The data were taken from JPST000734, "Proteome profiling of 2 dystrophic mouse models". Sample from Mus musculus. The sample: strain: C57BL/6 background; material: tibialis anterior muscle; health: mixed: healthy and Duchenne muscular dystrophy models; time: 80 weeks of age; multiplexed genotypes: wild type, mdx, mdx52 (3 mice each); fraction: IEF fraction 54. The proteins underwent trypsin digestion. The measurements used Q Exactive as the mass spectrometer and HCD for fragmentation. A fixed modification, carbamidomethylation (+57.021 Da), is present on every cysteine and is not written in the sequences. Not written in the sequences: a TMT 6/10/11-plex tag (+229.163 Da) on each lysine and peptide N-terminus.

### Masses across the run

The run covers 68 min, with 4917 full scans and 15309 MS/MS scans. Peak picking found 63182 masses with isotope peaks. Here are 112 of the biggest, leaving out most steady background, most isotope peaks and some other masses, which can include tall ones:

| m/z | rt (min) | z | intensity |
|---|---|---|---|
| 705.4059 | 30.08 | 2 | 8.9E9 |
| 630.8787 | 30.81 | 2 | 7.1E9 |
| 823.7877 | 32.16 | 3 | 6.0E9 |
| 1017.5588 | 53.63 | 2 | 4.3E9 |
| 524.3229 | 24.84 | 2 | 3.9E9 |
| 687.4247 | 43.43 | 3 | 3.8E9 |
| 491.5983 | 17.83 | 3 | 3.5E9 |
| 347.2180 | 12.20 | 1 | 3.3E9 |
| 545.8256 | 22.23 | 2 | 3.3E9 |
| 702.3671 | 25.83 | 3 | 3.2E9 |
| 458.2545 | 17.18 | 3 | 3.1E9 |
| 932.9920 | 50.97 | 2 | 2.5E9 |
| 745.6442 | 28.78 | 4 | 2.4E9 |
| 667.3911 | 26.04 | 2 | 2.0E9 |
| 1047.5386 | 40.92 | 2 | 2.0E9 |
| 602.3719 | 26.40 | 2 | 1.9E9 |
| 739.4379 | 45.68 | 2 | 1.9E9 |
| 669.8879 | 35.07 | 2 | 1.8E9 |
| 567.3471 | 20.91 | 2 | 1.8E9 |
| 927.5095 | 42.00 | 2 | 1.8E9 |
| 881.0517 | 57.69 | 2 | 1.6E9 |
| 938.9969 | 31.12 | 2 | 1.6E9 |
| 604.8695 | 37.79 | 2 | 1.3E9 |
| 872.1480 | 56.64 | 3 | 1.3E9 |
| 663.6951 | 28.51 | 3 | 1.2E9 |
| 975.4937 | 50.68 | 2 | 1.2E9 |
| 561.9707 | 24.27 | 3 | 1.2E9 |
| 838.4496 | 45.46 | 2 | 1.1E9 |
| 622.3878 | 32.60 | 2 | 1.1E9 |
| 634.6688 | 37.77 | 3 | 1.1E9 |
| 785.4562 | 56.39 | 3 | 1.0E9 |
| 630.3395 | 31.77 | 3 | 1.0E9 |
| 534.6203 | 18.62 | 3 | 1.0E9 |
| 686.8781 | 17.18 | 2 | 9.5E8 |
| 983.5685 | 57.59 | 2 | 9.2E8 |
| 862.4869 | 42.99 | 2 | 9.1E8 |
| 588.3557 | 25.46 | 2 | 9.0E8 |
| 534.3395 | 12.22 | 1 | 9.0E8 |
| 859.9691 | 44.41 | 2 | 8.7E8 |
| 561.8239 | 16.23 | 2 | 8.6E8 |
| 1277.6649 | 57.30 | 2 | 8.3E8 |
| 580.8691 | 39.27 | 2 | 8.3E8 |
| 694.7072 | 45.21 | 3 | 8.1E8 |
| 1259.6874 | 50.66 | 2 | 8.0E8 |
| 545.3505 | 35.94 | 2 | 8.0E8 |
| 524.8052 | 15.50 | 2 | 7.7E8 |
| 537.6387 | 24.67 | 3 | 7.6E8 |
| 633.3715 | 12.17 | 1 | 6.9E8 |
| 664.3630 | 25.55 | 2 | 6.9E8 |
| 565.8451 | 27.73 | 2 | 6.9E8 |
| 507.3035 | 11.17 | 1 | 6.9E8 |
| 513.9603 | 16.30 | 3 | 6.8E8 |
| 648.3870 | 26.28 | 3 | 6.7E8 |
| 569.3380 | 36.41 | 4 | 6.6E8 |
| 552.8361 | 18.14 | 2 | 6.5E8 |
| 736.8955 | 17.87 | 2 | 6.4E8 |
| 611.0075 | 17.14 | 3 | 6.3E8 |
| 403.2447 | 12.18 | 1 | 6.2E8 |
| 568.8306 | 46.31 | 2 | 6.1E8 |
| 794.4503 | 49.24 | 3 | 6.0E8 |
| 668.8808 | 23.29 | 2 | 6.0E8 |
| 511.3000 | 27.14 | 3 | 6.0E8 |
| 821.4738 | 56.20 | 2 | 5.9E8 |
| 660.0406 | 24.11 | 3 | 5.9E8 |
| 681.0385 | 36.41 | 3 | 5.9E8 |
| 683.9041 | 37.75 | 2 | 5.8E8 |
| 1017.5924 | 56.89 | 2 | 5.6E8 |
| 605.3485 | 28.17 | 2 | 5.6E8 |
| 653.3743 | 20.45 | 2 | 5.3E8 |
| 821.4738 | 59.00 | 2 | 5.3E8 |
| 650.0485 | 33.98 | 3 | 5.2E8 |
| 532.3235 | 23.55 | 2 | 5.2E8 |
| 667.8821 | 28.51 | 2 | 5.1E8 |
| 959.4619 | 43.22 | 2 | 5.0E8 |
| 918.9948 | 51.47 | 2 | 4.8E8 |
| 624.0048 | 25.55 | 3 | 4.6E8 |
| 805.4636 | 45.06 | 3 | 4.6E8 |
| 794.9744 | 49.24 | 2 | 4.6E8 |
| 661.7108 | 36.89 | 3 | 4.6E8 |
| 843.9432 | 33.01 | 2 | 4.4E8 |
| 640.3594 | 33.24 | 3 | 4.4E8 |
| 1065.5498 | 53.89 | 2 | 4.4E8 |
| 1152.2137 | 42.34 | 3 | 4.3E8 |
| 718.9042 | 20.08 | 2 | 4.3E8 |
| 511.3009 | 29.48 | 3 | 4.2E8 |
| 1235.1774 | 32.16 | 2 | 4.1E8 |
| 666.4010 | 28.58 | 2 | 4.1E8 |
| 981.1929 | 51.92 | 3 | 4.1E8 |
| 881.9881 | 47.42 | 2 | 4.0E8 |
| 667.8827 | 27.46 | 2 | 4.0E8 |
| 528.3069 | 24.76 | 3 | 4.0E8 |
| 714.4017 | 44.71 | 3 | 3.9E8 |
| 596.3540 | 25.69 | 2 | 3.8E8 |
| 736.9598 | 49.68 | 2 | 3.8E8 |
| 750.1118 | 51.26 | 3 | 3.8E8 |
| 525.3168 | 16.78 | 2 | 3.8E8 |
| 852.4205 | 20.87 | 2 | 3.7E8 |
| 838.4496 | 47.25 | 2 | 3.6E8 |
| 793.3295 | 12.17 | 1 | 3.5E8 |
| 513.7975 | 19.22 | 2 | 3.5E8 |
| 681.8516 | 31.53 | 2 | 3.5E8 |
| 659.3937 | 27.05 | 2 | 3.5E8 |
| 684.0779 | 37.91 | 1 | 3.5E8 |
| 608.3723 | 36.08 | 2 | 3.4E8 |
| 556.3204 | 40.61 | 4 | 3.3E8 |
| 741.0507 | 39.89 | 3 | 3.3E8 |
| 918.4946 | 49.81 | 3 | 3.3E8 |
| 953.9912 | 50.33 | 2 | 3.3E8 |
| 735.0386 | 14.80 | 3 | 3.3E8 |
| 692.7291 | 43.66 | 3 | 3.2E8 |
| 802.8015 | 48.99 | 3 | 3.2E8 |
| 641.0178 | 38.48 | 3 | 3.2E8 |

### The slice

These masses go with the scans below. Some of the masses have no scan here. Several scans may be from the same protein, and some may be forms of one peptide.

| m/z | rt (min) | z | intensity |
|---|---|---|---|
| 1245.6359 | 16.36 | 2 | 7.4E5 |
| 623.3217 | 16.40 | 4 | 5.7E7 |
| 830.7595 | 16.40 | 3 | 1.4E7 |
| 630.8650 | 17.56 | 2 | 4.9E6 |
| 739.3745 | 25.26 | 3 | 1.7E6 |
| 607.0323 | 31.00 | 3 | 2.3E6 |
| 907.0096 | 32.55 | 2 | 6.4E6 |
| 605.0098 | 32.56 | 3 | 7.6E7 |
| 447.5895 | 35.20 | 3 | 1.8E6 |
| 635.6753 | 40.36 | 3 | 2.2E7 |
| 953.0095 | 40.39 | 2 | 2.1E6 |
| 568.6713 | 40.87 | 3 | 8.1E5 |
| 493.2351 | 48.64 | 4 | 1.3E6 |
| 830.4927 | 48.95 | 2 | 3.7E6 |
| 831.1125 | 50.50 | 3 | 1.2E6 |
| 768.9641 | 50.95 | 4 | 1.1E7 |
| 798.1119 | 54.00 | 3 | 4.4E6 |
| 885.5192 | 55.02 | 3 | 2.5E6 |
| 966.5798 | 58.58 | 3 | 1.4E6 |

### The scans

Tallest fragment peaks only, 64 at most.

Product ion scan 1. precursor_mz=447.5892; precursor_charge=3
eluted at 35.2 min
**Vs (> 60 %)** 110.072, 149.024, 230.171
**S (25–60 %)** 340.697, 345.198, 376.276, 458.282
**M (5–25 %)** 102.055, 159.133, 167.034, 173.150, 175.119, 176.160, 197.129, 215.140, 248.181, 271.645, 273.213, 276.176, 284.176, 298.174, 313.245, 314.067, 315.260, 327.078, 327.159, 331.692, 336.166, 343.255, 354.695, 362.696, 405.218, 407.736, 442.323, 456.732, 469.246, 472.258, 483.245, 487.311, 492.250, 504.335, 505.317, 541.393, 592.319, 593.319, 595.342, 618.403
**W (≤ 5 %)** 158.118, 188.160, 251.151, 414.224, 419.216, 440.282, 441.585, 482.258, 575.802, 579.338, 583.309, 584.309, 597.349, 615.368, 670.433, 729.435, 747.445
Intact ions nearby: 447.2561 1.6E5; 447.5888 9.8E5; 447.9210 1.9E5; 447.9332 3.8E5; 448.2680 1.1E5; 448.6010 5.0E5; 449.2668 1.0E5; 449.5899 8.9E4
Best match: no confident match

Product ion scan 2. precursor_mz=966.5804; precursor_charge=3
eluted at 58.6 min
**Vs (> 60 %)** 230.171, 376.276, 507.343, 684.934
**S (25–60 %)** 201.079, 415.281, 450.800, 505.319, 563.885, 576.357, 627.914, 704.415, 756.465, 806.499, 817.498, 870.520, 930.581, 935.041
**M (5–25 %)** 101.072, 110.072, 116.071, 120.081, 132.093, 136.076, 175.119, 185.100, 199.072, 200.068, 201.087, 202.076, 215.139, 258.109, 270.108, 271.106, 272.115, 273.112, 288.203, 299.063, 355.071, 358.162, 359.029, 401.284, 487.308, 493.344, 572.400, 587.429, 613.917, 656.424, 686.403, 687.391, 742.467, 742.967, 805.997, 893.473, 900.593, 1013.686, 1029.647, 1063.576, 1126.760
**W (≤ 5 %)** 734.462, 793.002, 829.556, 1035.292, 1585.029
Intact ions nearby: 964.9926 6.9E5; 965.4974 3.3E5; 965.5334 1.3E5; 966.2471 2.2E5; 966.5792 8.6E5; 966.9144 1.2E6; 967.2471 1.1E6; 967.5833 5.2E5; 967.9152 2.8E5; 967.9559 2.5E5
Best match: KLEALLQGGE[Methyl]VEEVILQAEK 90%
Assignments: 376.276: y1+, 505.319: y2+, 576.357: y3+, 704.415: y4+, 817.498: y5+, 930.581: y6+, 1029.647: y7+, 587.429: b1+, 829.556: b3+, 415.281: b3++, 900.593: b4+, 450.800: b4++, 1013.686: b5+, 507.343: b5++, 1126.760: b6+, 563.885: b6++, 627.914: b7++, 656.424: b8++, 684.934: b9++, 756.465: b10++, 805.997: b11++, 870.520: b12++, 935.041: b13++, 487.308: y2-H2O+, 686.403: y4-H2O+, 687.391: y4-NH3+, 201.087: internal EA, 258.109: internal GGE[Methyl], 358.162: internal VEE, 101.072: imm Q, 230.171: intact tag, 806.499: b11++ isotope

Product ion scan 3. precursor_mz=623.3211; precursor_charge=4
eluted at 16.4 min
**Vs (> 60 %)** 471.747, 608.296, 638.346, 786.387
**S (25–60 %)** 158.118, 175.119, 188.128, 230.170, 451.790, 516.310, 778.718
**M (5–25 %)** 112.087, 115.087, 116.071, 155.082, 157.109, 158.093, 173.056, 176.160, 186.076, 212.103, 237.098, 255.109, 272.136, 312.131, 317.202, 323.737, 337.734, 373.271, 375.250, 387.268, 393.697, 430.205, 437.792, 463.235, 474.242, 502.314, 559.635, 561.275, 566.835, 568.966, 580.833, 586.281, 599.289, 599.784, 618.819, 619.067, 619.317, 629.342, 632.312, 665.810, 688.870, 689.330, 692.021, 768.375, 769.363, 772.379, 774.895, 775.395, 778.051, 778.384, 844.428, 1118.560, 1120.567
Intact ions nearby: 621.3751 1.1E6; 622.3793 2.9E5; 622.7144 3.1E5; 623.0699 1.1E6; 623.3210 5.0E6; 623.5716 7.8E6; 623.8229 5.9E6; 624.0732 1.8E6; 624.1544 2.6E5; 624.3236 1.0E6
Best match: SKVEEEDTGDRPGASGAGNR 99%
Assignments: 175.119: y1+, 474.242: y5+, 561.275: y6+, 632.312: y7+, 689.330: y8+, 786.387: y9+, 393.697: y9++, 471.747: y10++, 608.296: y13++, 665.810: y14++, 317.202: b1+, 337.734: b2++, 387.268: b3++, 451.790: b4++, 516.310: b5++, 580.833: b6++, 638.346: b7++, 688.870: b8++, 774.895: b10++, 568.966: b11+++, 692.021: b16+++, 157.109: y1-H2O+, 158.093: y1-NH3+, 272.136: y2-NH3+, 768.375: y9-H2O+, 769.363: y9-NH3+, 463.235: y10-NH3++, 599.289: y13-H2O++, 599.784: y13-NH3++, 629.342: b7-H2O++, 844.428: b11-NH3++, 618.819: p-H2O++++, 619.067: p-NH3++++, 155.082: internal PG, 173.056: internal GD, 430.205: internal TGDR, 112.087: imm R-NH3, 230.170: intact tag, 619.317: p-NH3++++ isotope, 775.395: b10++ isotope

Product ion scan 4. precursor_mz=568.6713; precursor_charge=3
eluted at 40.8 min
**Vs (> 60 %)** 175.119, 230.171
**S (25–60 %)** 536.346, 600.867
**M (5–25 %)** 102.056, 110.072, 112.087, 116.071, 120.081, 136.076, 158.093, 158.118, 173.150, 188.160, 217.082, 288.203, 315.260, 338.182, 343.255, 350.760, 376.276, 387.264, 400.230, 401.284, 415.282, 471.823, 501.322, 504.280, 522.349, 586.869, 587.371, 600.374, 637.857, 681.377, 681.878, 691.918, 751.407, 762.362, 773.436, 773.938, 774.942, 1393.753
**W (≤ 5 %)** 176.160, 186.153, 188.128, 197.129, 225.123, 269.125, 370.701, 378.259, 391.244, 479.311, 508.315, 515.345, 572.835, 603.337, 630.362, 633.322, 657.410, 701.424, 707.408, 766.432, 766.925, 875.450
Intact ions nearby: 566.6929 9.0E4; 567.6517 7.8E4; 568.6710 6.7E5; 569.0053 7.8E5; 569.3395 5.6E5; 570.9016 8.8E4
Best match: IKQ[Deamidated]ITEEVER 99%
Assignments: 175.119: y1+, 762.362: y6+, 875.450: y7+, 681.377: y9++, 343.255: b1+, 350.760: b2++, 415.282: b3++, 471.823: b4++, 522.349: b5++, 586.869: b6++, 158.093: y1-NH3+, 691.918: b8-H2O++, 315.260: a1+, 102.056: imm E, 112.087: imm R-NH3, 230.171: intact tag, 587.371: b6++ isotope, 681.878: y9++ isotope

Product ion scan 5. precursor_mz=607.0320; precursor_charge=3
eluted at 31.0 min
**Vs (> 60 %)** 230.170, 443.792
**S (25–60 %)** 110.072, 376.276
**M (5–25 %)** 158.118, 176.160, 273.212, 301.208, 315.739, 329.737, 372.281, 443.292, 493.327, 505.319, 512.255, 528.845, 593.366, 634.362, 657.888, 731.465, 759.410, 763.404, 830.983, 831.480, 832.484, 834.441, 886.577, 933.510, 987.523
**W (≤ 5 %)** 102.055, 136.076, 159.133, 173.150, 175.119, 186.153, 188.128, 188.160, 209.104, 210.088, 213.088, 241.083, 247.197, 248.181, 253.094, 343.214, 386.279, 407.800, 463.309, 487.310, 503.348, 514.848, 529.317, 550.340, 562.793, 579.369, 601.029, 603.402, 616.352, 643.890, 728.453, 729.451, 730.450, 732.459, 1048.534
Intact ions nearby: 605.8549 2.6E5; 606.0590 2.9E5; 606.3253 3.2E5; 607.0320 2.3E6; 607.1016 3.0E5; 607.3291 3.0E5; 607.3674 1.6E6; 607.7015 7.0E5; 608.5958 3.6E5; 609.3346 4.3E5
Best match: AKIDVAEEEK 99%
Assignments: 376.276: y1+, 505.319: y2+, 634.362: y3+, 763.404: y4+, 834.441: y5+, 933.510: y6+, 1048.534: y7+, 301.208: b1+, 329.737: b2++, 386.279: b3++, 886.577: b4+, 443.792: b4++, 493.327: b5++, 528.845: b6++, 593.366: b7++, 657.888: b8++, 487.310: y2-H2O+, 616.352: y3-H2O+, 273.212: a1+, 601.029: p-H2O+++, 102.055: imm E, 230.170: intact tag

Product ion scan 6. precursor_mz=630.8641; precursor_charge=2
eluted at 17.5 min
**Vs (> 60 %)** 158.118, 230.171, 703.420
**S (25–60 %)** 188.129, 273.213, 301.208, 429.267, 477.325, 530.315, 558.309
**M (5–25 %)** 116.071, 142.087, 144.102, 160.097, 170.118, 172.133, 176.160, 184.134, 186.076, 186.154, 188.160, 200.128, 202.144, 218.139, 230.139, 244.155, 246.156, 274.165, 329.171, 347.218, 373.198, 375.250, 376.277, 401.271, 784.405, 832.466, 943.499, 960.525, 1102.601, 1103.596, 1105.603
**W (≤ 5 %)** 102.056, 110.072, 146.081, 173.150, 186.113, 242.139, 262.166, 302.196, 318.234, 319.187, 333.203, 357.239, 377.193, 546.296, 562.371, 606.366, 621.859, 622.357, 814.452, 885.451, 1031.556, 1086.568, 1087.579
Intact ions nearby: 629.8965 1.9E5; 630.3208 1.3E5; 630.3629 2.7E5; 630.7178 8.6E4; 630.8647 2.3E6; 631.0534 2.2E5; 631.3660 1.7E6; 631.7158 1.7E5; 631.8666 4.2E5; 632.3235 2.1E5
Best match: AQEPETK 99%
Assignments: 376.277: y1+, 477.325: y2+, 606.366: y3+, 703.420: y4+, 832.466: y5+, 960.525: y6+, 301.208: b1+, 429.267: b2+, 558.309: b3+, 784.405: b5+, 885.451: b6+, 814.452: y5-H2O+, 943.499: y6-NH3+, 273.213: a1+, 401.271: a2+, 530.315: a3+, 621.859: p-H2O++, 622.357: p-NH3++, 102.056: imm E, 230.171: intact tag

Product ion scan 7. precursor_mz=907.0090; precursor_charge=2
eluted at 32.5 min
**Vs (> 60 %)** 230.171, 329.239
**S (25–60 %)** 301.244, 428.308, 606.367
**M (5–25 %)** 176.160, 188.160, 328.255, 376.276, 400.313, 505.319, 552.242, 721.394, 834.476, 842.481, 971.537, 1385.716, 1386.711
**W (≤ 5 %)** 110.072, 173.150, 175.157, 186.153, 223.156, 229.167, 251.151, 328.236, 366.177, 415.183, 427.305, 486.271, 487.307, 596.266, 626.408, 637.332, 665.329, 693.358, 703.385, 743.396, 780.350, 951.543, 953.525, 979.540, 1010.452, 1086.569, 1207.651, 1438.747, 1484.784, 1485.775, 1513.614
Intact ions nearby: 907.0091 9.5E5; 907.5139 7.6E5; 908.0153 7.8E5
Best match: VVPTTDHIDTEK 99%
Assignments: 376.276: y1+, 505.319: y2+, 606.367: y3+, 721.394: y4+, 834.476: y5+, 971.537: y6+, 486.271: y6++, 1086.569: y7+, 1385.716: y10+, 693.358: y10++, 1484.784: y11+, 329.239: b1+, 428.308: b2+, 626.408: b4+, 842.481: b6+, 979.540: b7+, 1207.651: b9+, 487.307: y2-H2O+, 703.385: y4-H2O+, 953.525: y6-H2O+, 301.244: a1+, 400.313: a2+, 951.543: a7+, 223.156: internal HI-CO, 251.151: internal HI, 366.177: internal DHI, 415.183: internal PTTD, 552.242: internal PTTDH, 665.329: internal PTTDHI, 110.072: imm H, 230.171: intact tag, 1386.711: y10+ isotope, 1485.775: y11+ isotope

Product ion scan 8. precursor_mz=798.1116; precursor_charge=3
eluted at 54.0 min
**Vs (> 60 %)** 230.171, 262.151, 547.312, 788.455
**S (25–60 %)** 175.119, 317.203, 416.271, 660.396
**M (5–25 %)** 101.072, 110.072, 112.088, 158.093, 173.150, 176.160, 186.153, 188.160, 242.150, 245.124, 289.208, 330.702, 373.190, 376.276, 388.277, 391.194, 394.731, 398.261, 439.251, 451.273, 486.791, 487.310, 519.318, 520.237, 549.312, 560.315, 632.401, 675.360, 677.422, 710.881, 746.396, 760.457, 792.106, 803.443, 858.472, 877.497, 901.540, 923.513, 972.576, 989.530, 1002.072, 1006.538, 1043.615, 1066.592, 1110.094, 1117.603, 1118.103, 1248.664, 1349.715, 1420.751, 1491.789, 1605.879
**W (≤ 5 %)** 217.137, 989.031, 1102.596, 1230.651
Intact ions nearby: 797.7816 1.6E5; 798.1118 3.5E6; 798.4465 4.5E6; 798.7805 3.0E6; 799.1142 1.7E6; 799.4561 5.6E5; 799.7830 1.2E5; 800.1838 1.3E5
Best match: SVMLQIAATELEKEESR 99%
Assignments: 175.119: y1+, 262.151: y2+, 391.194: y3+, 520.237: y4+, 877.497: y5+, 439.251: y5++, 1006.538: y6+, 560.315: y7++, 1248.664: y8+, 1349.715: y9+, 675.360: y9++, 1420.751: y10+, 710.881: y10++, 1491.789: y11+, 746.396: y11++, 923.513: y14++, 989.031: y15++, 317.203: b1+, 416.271: b2+, 547.312: b3+, 660.396: b4+, 788.455: b5+, 901.540: b6+, 972.576: b7+, 1043.615: b8+, 158.093: y1-NH3+, 245.124: y2-NH3+, 1102.596: y7-NH3+, 1230.651: y8-H2O+, 398.261: b2-H2O+, 289.208: a1+, 388.277: a2+, 519.318: a3+, 632.401: a4+, 760.457: a5+, 792.106: p-H2O+++, 242.150: internal LQ, 373.190: internal MLQ, 487.310: internal EK, 101.072: imm Q, 112.088: imm R-NH3, 230.171: intact tag, 989.530: y15++ isotope

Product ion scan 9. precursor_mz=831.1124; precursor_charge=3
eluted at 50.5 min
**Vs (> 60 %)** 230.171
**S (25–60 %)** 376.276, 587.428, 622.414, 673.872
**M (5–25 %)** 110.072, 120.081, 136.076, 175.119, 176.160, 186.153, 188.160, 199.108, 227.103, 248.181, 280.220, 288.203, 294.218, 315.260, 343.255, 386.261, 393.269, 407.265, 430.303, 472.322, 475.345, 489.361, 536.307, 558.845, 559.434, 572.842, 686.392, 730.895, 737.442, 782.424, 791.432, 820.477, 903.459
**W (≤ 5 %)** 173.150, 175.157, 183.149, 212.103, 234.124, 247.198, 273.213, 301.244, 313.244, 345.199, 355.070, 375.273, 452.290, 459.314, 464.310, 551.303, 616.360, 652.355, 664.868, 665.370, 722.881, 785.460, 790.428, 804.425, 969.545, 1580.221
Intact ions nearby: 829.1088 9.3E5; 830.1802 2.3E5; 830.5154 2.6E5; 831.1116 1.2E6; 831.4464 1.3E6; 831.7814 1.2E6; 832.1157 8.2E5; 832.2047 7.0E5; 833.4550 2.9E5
Best match: KPELW[Dioxidation]SDNFM[Oxidation]DFVK 85% or anything else 15%
Assignments: 376.276: y1+, 475.345: y2+, 622.414: y3+, 737.442: y4+, 587.428: b1+, 294.218: b1++, 407.265: b3++, 572.842: b5++, 616.360: b6++, 673.872: b7++, 730.895: b8++, 804.425: b9++, 820.477: y5-CH4SO+, 664.868: b7-H2O++, 559.434: a1+, 199.108: internal PE-CO, 227.103: internal PE, 120.081: imm F, 230.171: intact tag, 665.370: b7-H2O++ isotope

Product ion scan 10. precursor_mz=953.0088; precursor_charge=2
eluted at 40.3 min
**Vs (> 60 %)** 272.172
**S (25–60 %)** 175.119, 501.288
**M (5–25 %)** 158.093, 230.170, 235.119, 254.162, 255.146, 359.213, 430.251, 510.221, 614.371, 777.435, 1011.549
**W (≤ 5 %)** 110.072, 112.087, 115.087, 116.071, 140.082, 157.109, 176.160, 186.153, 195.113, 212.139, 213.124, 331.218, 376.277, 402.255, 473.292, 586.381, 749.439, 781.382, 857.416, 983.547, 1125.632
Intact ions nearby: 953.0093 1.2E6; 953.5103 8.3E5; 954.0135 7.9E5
Best match: EAALYPHLPPEADPR 99%
Assignments: 175.119: y1+, 272.172: y2+, 781.382: y7+, 359.213: b1+, 430.251: b2+, 501.288: b3+, 614.371: b4+, 777.435: b5+, 1011.549: b7+, 157.109: y1-H2O+, 158.093: y1-NH3+, 254.162: y2-H2O+, 255.146: y2-NH3+, 331.218: a1+, 402.255: a2+, 473.292: a3+, 586.381: a4+, 749.439: a5+, 983.547: a7+, 195.113: internal PP, 235.119: internal PH, 510.221: internal PPEAD, 110.072: imm H, 112.087: imm R-NH3, 230.170: intact tag

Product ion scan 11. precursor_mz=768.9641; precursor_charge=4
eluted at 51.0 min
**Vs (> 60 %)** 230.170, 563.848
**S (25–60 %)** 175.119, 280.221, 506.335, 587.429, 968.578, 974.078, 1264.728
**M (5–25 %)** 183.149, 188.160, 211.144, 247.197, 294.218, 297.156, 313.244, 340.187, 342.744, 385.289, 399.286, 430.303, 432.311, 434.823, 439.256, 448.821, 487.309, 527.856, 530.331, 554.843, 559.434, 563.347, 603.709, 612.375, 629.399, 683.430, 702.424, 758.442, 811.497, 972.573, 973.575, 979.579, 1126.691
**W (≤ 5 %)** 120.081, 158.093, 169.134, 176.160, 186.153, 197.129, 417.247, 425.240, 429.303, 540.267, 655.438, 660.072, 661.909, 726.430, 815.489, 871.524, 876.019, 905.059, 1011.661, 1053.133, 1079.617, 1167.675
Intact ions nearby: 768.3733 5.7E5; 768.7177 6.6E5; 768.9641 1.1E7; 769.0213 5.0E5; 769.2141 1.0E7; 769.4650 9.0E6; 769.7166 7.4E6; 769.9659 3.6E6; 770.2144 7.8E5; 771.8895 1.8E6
Best match: KPLVDDPVEKPAQPIEVLLER 99%
Assignments: 175.119: y1+, 417.247: y3+, 530.331: y4+, 629.399: y5+, 758.442: y6+, 871.524: y7+, 968.578: y8+, 1167.675: y10+, 1264.728: y11+, 811.497: y12++, 876.019: y13++, 974.078: y15++, 587.429: b1+, 294.218: b1++, 342.744: b2++, 399.286: b3++, 448.821: b4++, 1011.661: b5+, 506.335: b5++, 1126.691: b6+, 563.848: b6++, 612.375: b7++, 661.909: b8++, 726.430: b9++, 905.059: b10++, 603.709: b10+++, 1053.133: b13++, 702.424: b13+++, 815.489: b16+++, 158.093: y1-NH3+, 1079.617: y9-NH3+, 554.843: b6-H2O++, 559.434: a1+, 169.134: internal PV-CO, 183.149: internal PL-CO, 197.129: internal PV, 211.144: internal PL, 297.156: internal PAQ, 340.187: internal PIE, 425.240: internal PLVD, 439.256: internal PIEV, 487.309: internal EK, 540.267: internal PLVDD, 683.430: internal PVEK, 230.170: intact tag

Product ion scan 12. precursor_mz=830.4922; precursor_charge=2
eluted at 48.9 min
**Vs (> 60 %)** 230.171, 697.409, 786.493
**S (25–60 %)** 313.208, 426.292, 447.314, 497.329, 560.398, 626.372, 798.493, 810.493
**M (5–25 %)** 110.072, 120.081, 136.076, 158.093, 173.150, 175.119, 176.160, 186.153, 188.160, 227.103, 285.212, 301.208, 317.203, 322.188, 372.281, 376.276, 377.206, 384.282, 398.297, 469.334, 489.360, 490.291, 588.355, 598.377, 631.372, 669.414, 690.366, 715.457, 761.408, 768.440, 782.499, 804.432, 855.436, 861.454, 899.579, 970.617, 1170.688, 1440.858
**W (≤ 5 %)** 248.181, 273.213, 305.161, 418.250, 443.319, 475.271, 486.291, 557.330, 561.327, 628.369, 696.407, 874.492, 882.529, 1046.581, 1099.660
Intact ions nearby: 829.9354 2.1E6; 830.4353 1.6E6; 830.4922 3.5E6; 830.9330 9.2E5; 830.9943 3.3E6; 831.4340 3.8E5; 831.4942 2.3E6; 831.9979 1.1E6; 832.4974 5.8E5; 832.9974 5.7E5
Best match: M[Oxidation]IAEAIPELKA 99%
Assignments: 447.314: y2+, 560.398: y3+, 786.493: y5+, 899.579: y6+, 970.617: y7+, 1099.660: y8+, 1170.688: y9+, 377.206: b1+, 490.291: b2+, 561.327: b3+, 690.366: b4+, 761.408: b5+, 874.492: b6+, 426.292: b2-CH4SO+, 497.329: b3-CH4SO+, 626.372: b4-CH4SO+, 697.409: b5-CH4SO+, 810.493: b6-CH4SO+, 798.493: p-CH4SO++, 230.171: intact tag

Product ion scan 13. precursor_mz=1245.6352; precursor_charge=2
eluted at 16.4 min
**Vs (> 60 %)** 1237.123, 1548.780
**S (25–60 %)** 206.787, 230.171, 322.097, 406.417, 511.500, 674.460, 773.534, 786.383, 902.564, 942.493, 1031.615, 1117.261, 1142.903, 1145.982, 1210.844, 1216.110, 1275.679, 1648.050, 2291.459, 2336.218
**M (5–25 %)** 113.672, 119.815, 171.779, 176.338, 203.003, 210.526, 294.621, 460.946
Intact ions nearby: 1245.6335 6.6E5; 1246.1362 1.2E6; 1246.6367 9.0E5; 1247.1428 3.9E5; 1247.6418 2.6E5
Best match: SKVEEEDTGDRPGASGAGNR 90%
Assignments: 786.383: y9+, 942.493: y10+, 674.460: b2+, 773.534: b3+, 902.564: b4+, 1031.615: b5+, 1275.679: b7+, 1548.780: b10+, 1237.123: p-NH3++, 230.171: intact tag

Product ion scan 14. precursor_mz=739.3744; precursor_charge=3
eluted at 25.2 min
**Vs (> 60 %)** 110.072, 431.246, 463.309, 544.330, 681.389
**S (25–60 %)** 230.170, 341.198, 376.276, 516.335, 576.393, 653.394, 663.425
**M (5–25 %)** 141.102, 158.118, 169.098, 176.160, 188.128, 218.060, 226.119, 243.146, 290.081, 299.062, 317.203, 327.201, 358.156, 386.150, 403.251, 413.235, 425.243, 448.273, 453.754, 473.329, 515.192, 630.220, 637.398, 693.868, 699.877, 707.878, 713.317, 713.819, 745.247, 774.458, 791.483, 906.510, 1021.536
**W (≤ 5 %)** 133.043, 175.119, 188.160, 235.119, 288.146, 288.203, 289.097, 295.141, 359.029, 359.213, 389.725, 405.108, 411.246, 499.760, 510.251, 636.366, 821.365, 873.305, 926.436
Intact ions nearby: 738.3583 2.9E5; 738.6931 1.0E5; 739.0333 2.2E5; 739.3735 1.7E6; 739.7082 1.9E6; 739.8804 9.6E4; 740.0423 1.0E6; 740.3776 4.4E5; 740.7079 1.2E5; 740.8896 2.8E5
Best match: SNLHPAGCEDDQSLSK 99%
Assignments: 376.276: y1+, 463.309: y2+, 576.393: y3+, 663.425: y4+, 791.483: y5+, 1021.536: y7+, 317.203: b1+, 431.246: b2+, 544.330: b3+, 681.389: b4+, 341.198: b4++, 389.725: b5++, 425.243: b6++, 453.754: b7++, 713.317: b11++, 774.458: y5-NH3+, 413.235: b2-H2O+, 403.251: a2+, 516.335: a3+, 653.394: a4+, 141.102: internal PA-CO, 169.098: internal PA, 218.060: internal GC, 226.119: internal PAG, 235.119: internal HP, 289.097: internal AGC, 290.081: internal CE, 386.150: internal PAGC, 405.108: internal CED, 515.192: internal PAGCE, 630.220: internal PAGCED, 110.072: imm H, 133.043: imm C(cam), 230.170: intact tag, 713.819: b11++ isotope

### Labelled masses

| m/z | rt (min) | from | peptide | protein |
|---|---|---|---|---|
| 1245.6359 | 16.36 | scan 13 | SKVEEEDTGDRPGASGAGNR | Ehbp1l1 |
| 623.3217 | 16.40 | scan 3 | SKVEEEDTGDRPGASGAGNR | Ehbp1l1 |
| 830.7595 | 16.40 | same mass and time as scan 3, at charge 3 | SKVEEEDTGDRPGASGAGNR | Ehbp1l1 |
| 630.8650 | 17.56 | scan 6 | AQEPETK | Ehbp1l1 |
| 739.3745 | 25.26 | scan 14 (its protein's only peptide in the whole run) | SNLHPAGCEDDQSLSK | Flcn (rests on one peptide) |
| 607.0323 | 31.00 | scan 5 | AKIDVAEEEK | Tnni2 |
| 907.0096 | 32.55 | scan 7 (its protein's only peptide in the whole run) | VVPTTDHIDTEK | Tiprl (rests on one peptide) |
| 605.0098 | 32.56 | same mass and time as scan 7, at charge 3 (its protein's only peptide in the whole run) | VVPTTDHIDTEK | Tiprl (rests on one peptide) |
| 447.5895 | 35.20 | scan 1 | unlabelled | - |
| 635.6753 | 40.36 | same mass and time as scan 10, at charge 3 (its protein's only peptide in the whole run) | EAALYPHLPPEADPR | Sqstm1 (rests on one peptide) |
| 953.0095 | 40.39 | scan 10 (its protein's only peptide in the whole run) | EAALYPHLPPEADPR | Sqstm1 (rests on one peptide) |
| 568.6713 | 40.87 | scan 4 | IKQ[Deamidated]ITEEVER | Mfn2 |
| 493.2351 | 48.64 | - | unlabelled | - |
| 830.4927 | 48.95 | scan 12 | M[Oxidation]IAEAIPELKA | Mdh2 |
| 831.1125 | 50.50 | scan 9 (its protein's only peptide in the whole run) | KPELW[Dioxidation]SDNFM[Oxidation]DFVK | Stk4 (rests on one peptide) |
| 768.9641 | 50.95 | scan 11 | KPLVDDPVEKPAQPIEVLLER | Sorbs3 |
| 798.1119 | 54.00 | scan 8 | SVMLQIAATELEKEESR | Tnni2 |
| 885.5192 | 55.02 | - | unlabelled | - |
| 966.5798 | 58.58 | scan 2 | KLEALLQGGE[Methyl]VEEVILQAEK | Ndufa5 |

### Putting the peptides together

- Scans 3, 6 and 13: 2 peptides of EH domain binding protein 1-like 1 (Ehbp1l1, E9QP49). These scans cover residues 376-395 and 1104-1110 of its 1718 residues.
- Scans 5 and 8: 2 peptides of Troponin I, fast skeletal muscle (Tnni2, P13412). These scans cover residues 20-36 and 70-79 of its 182 residues.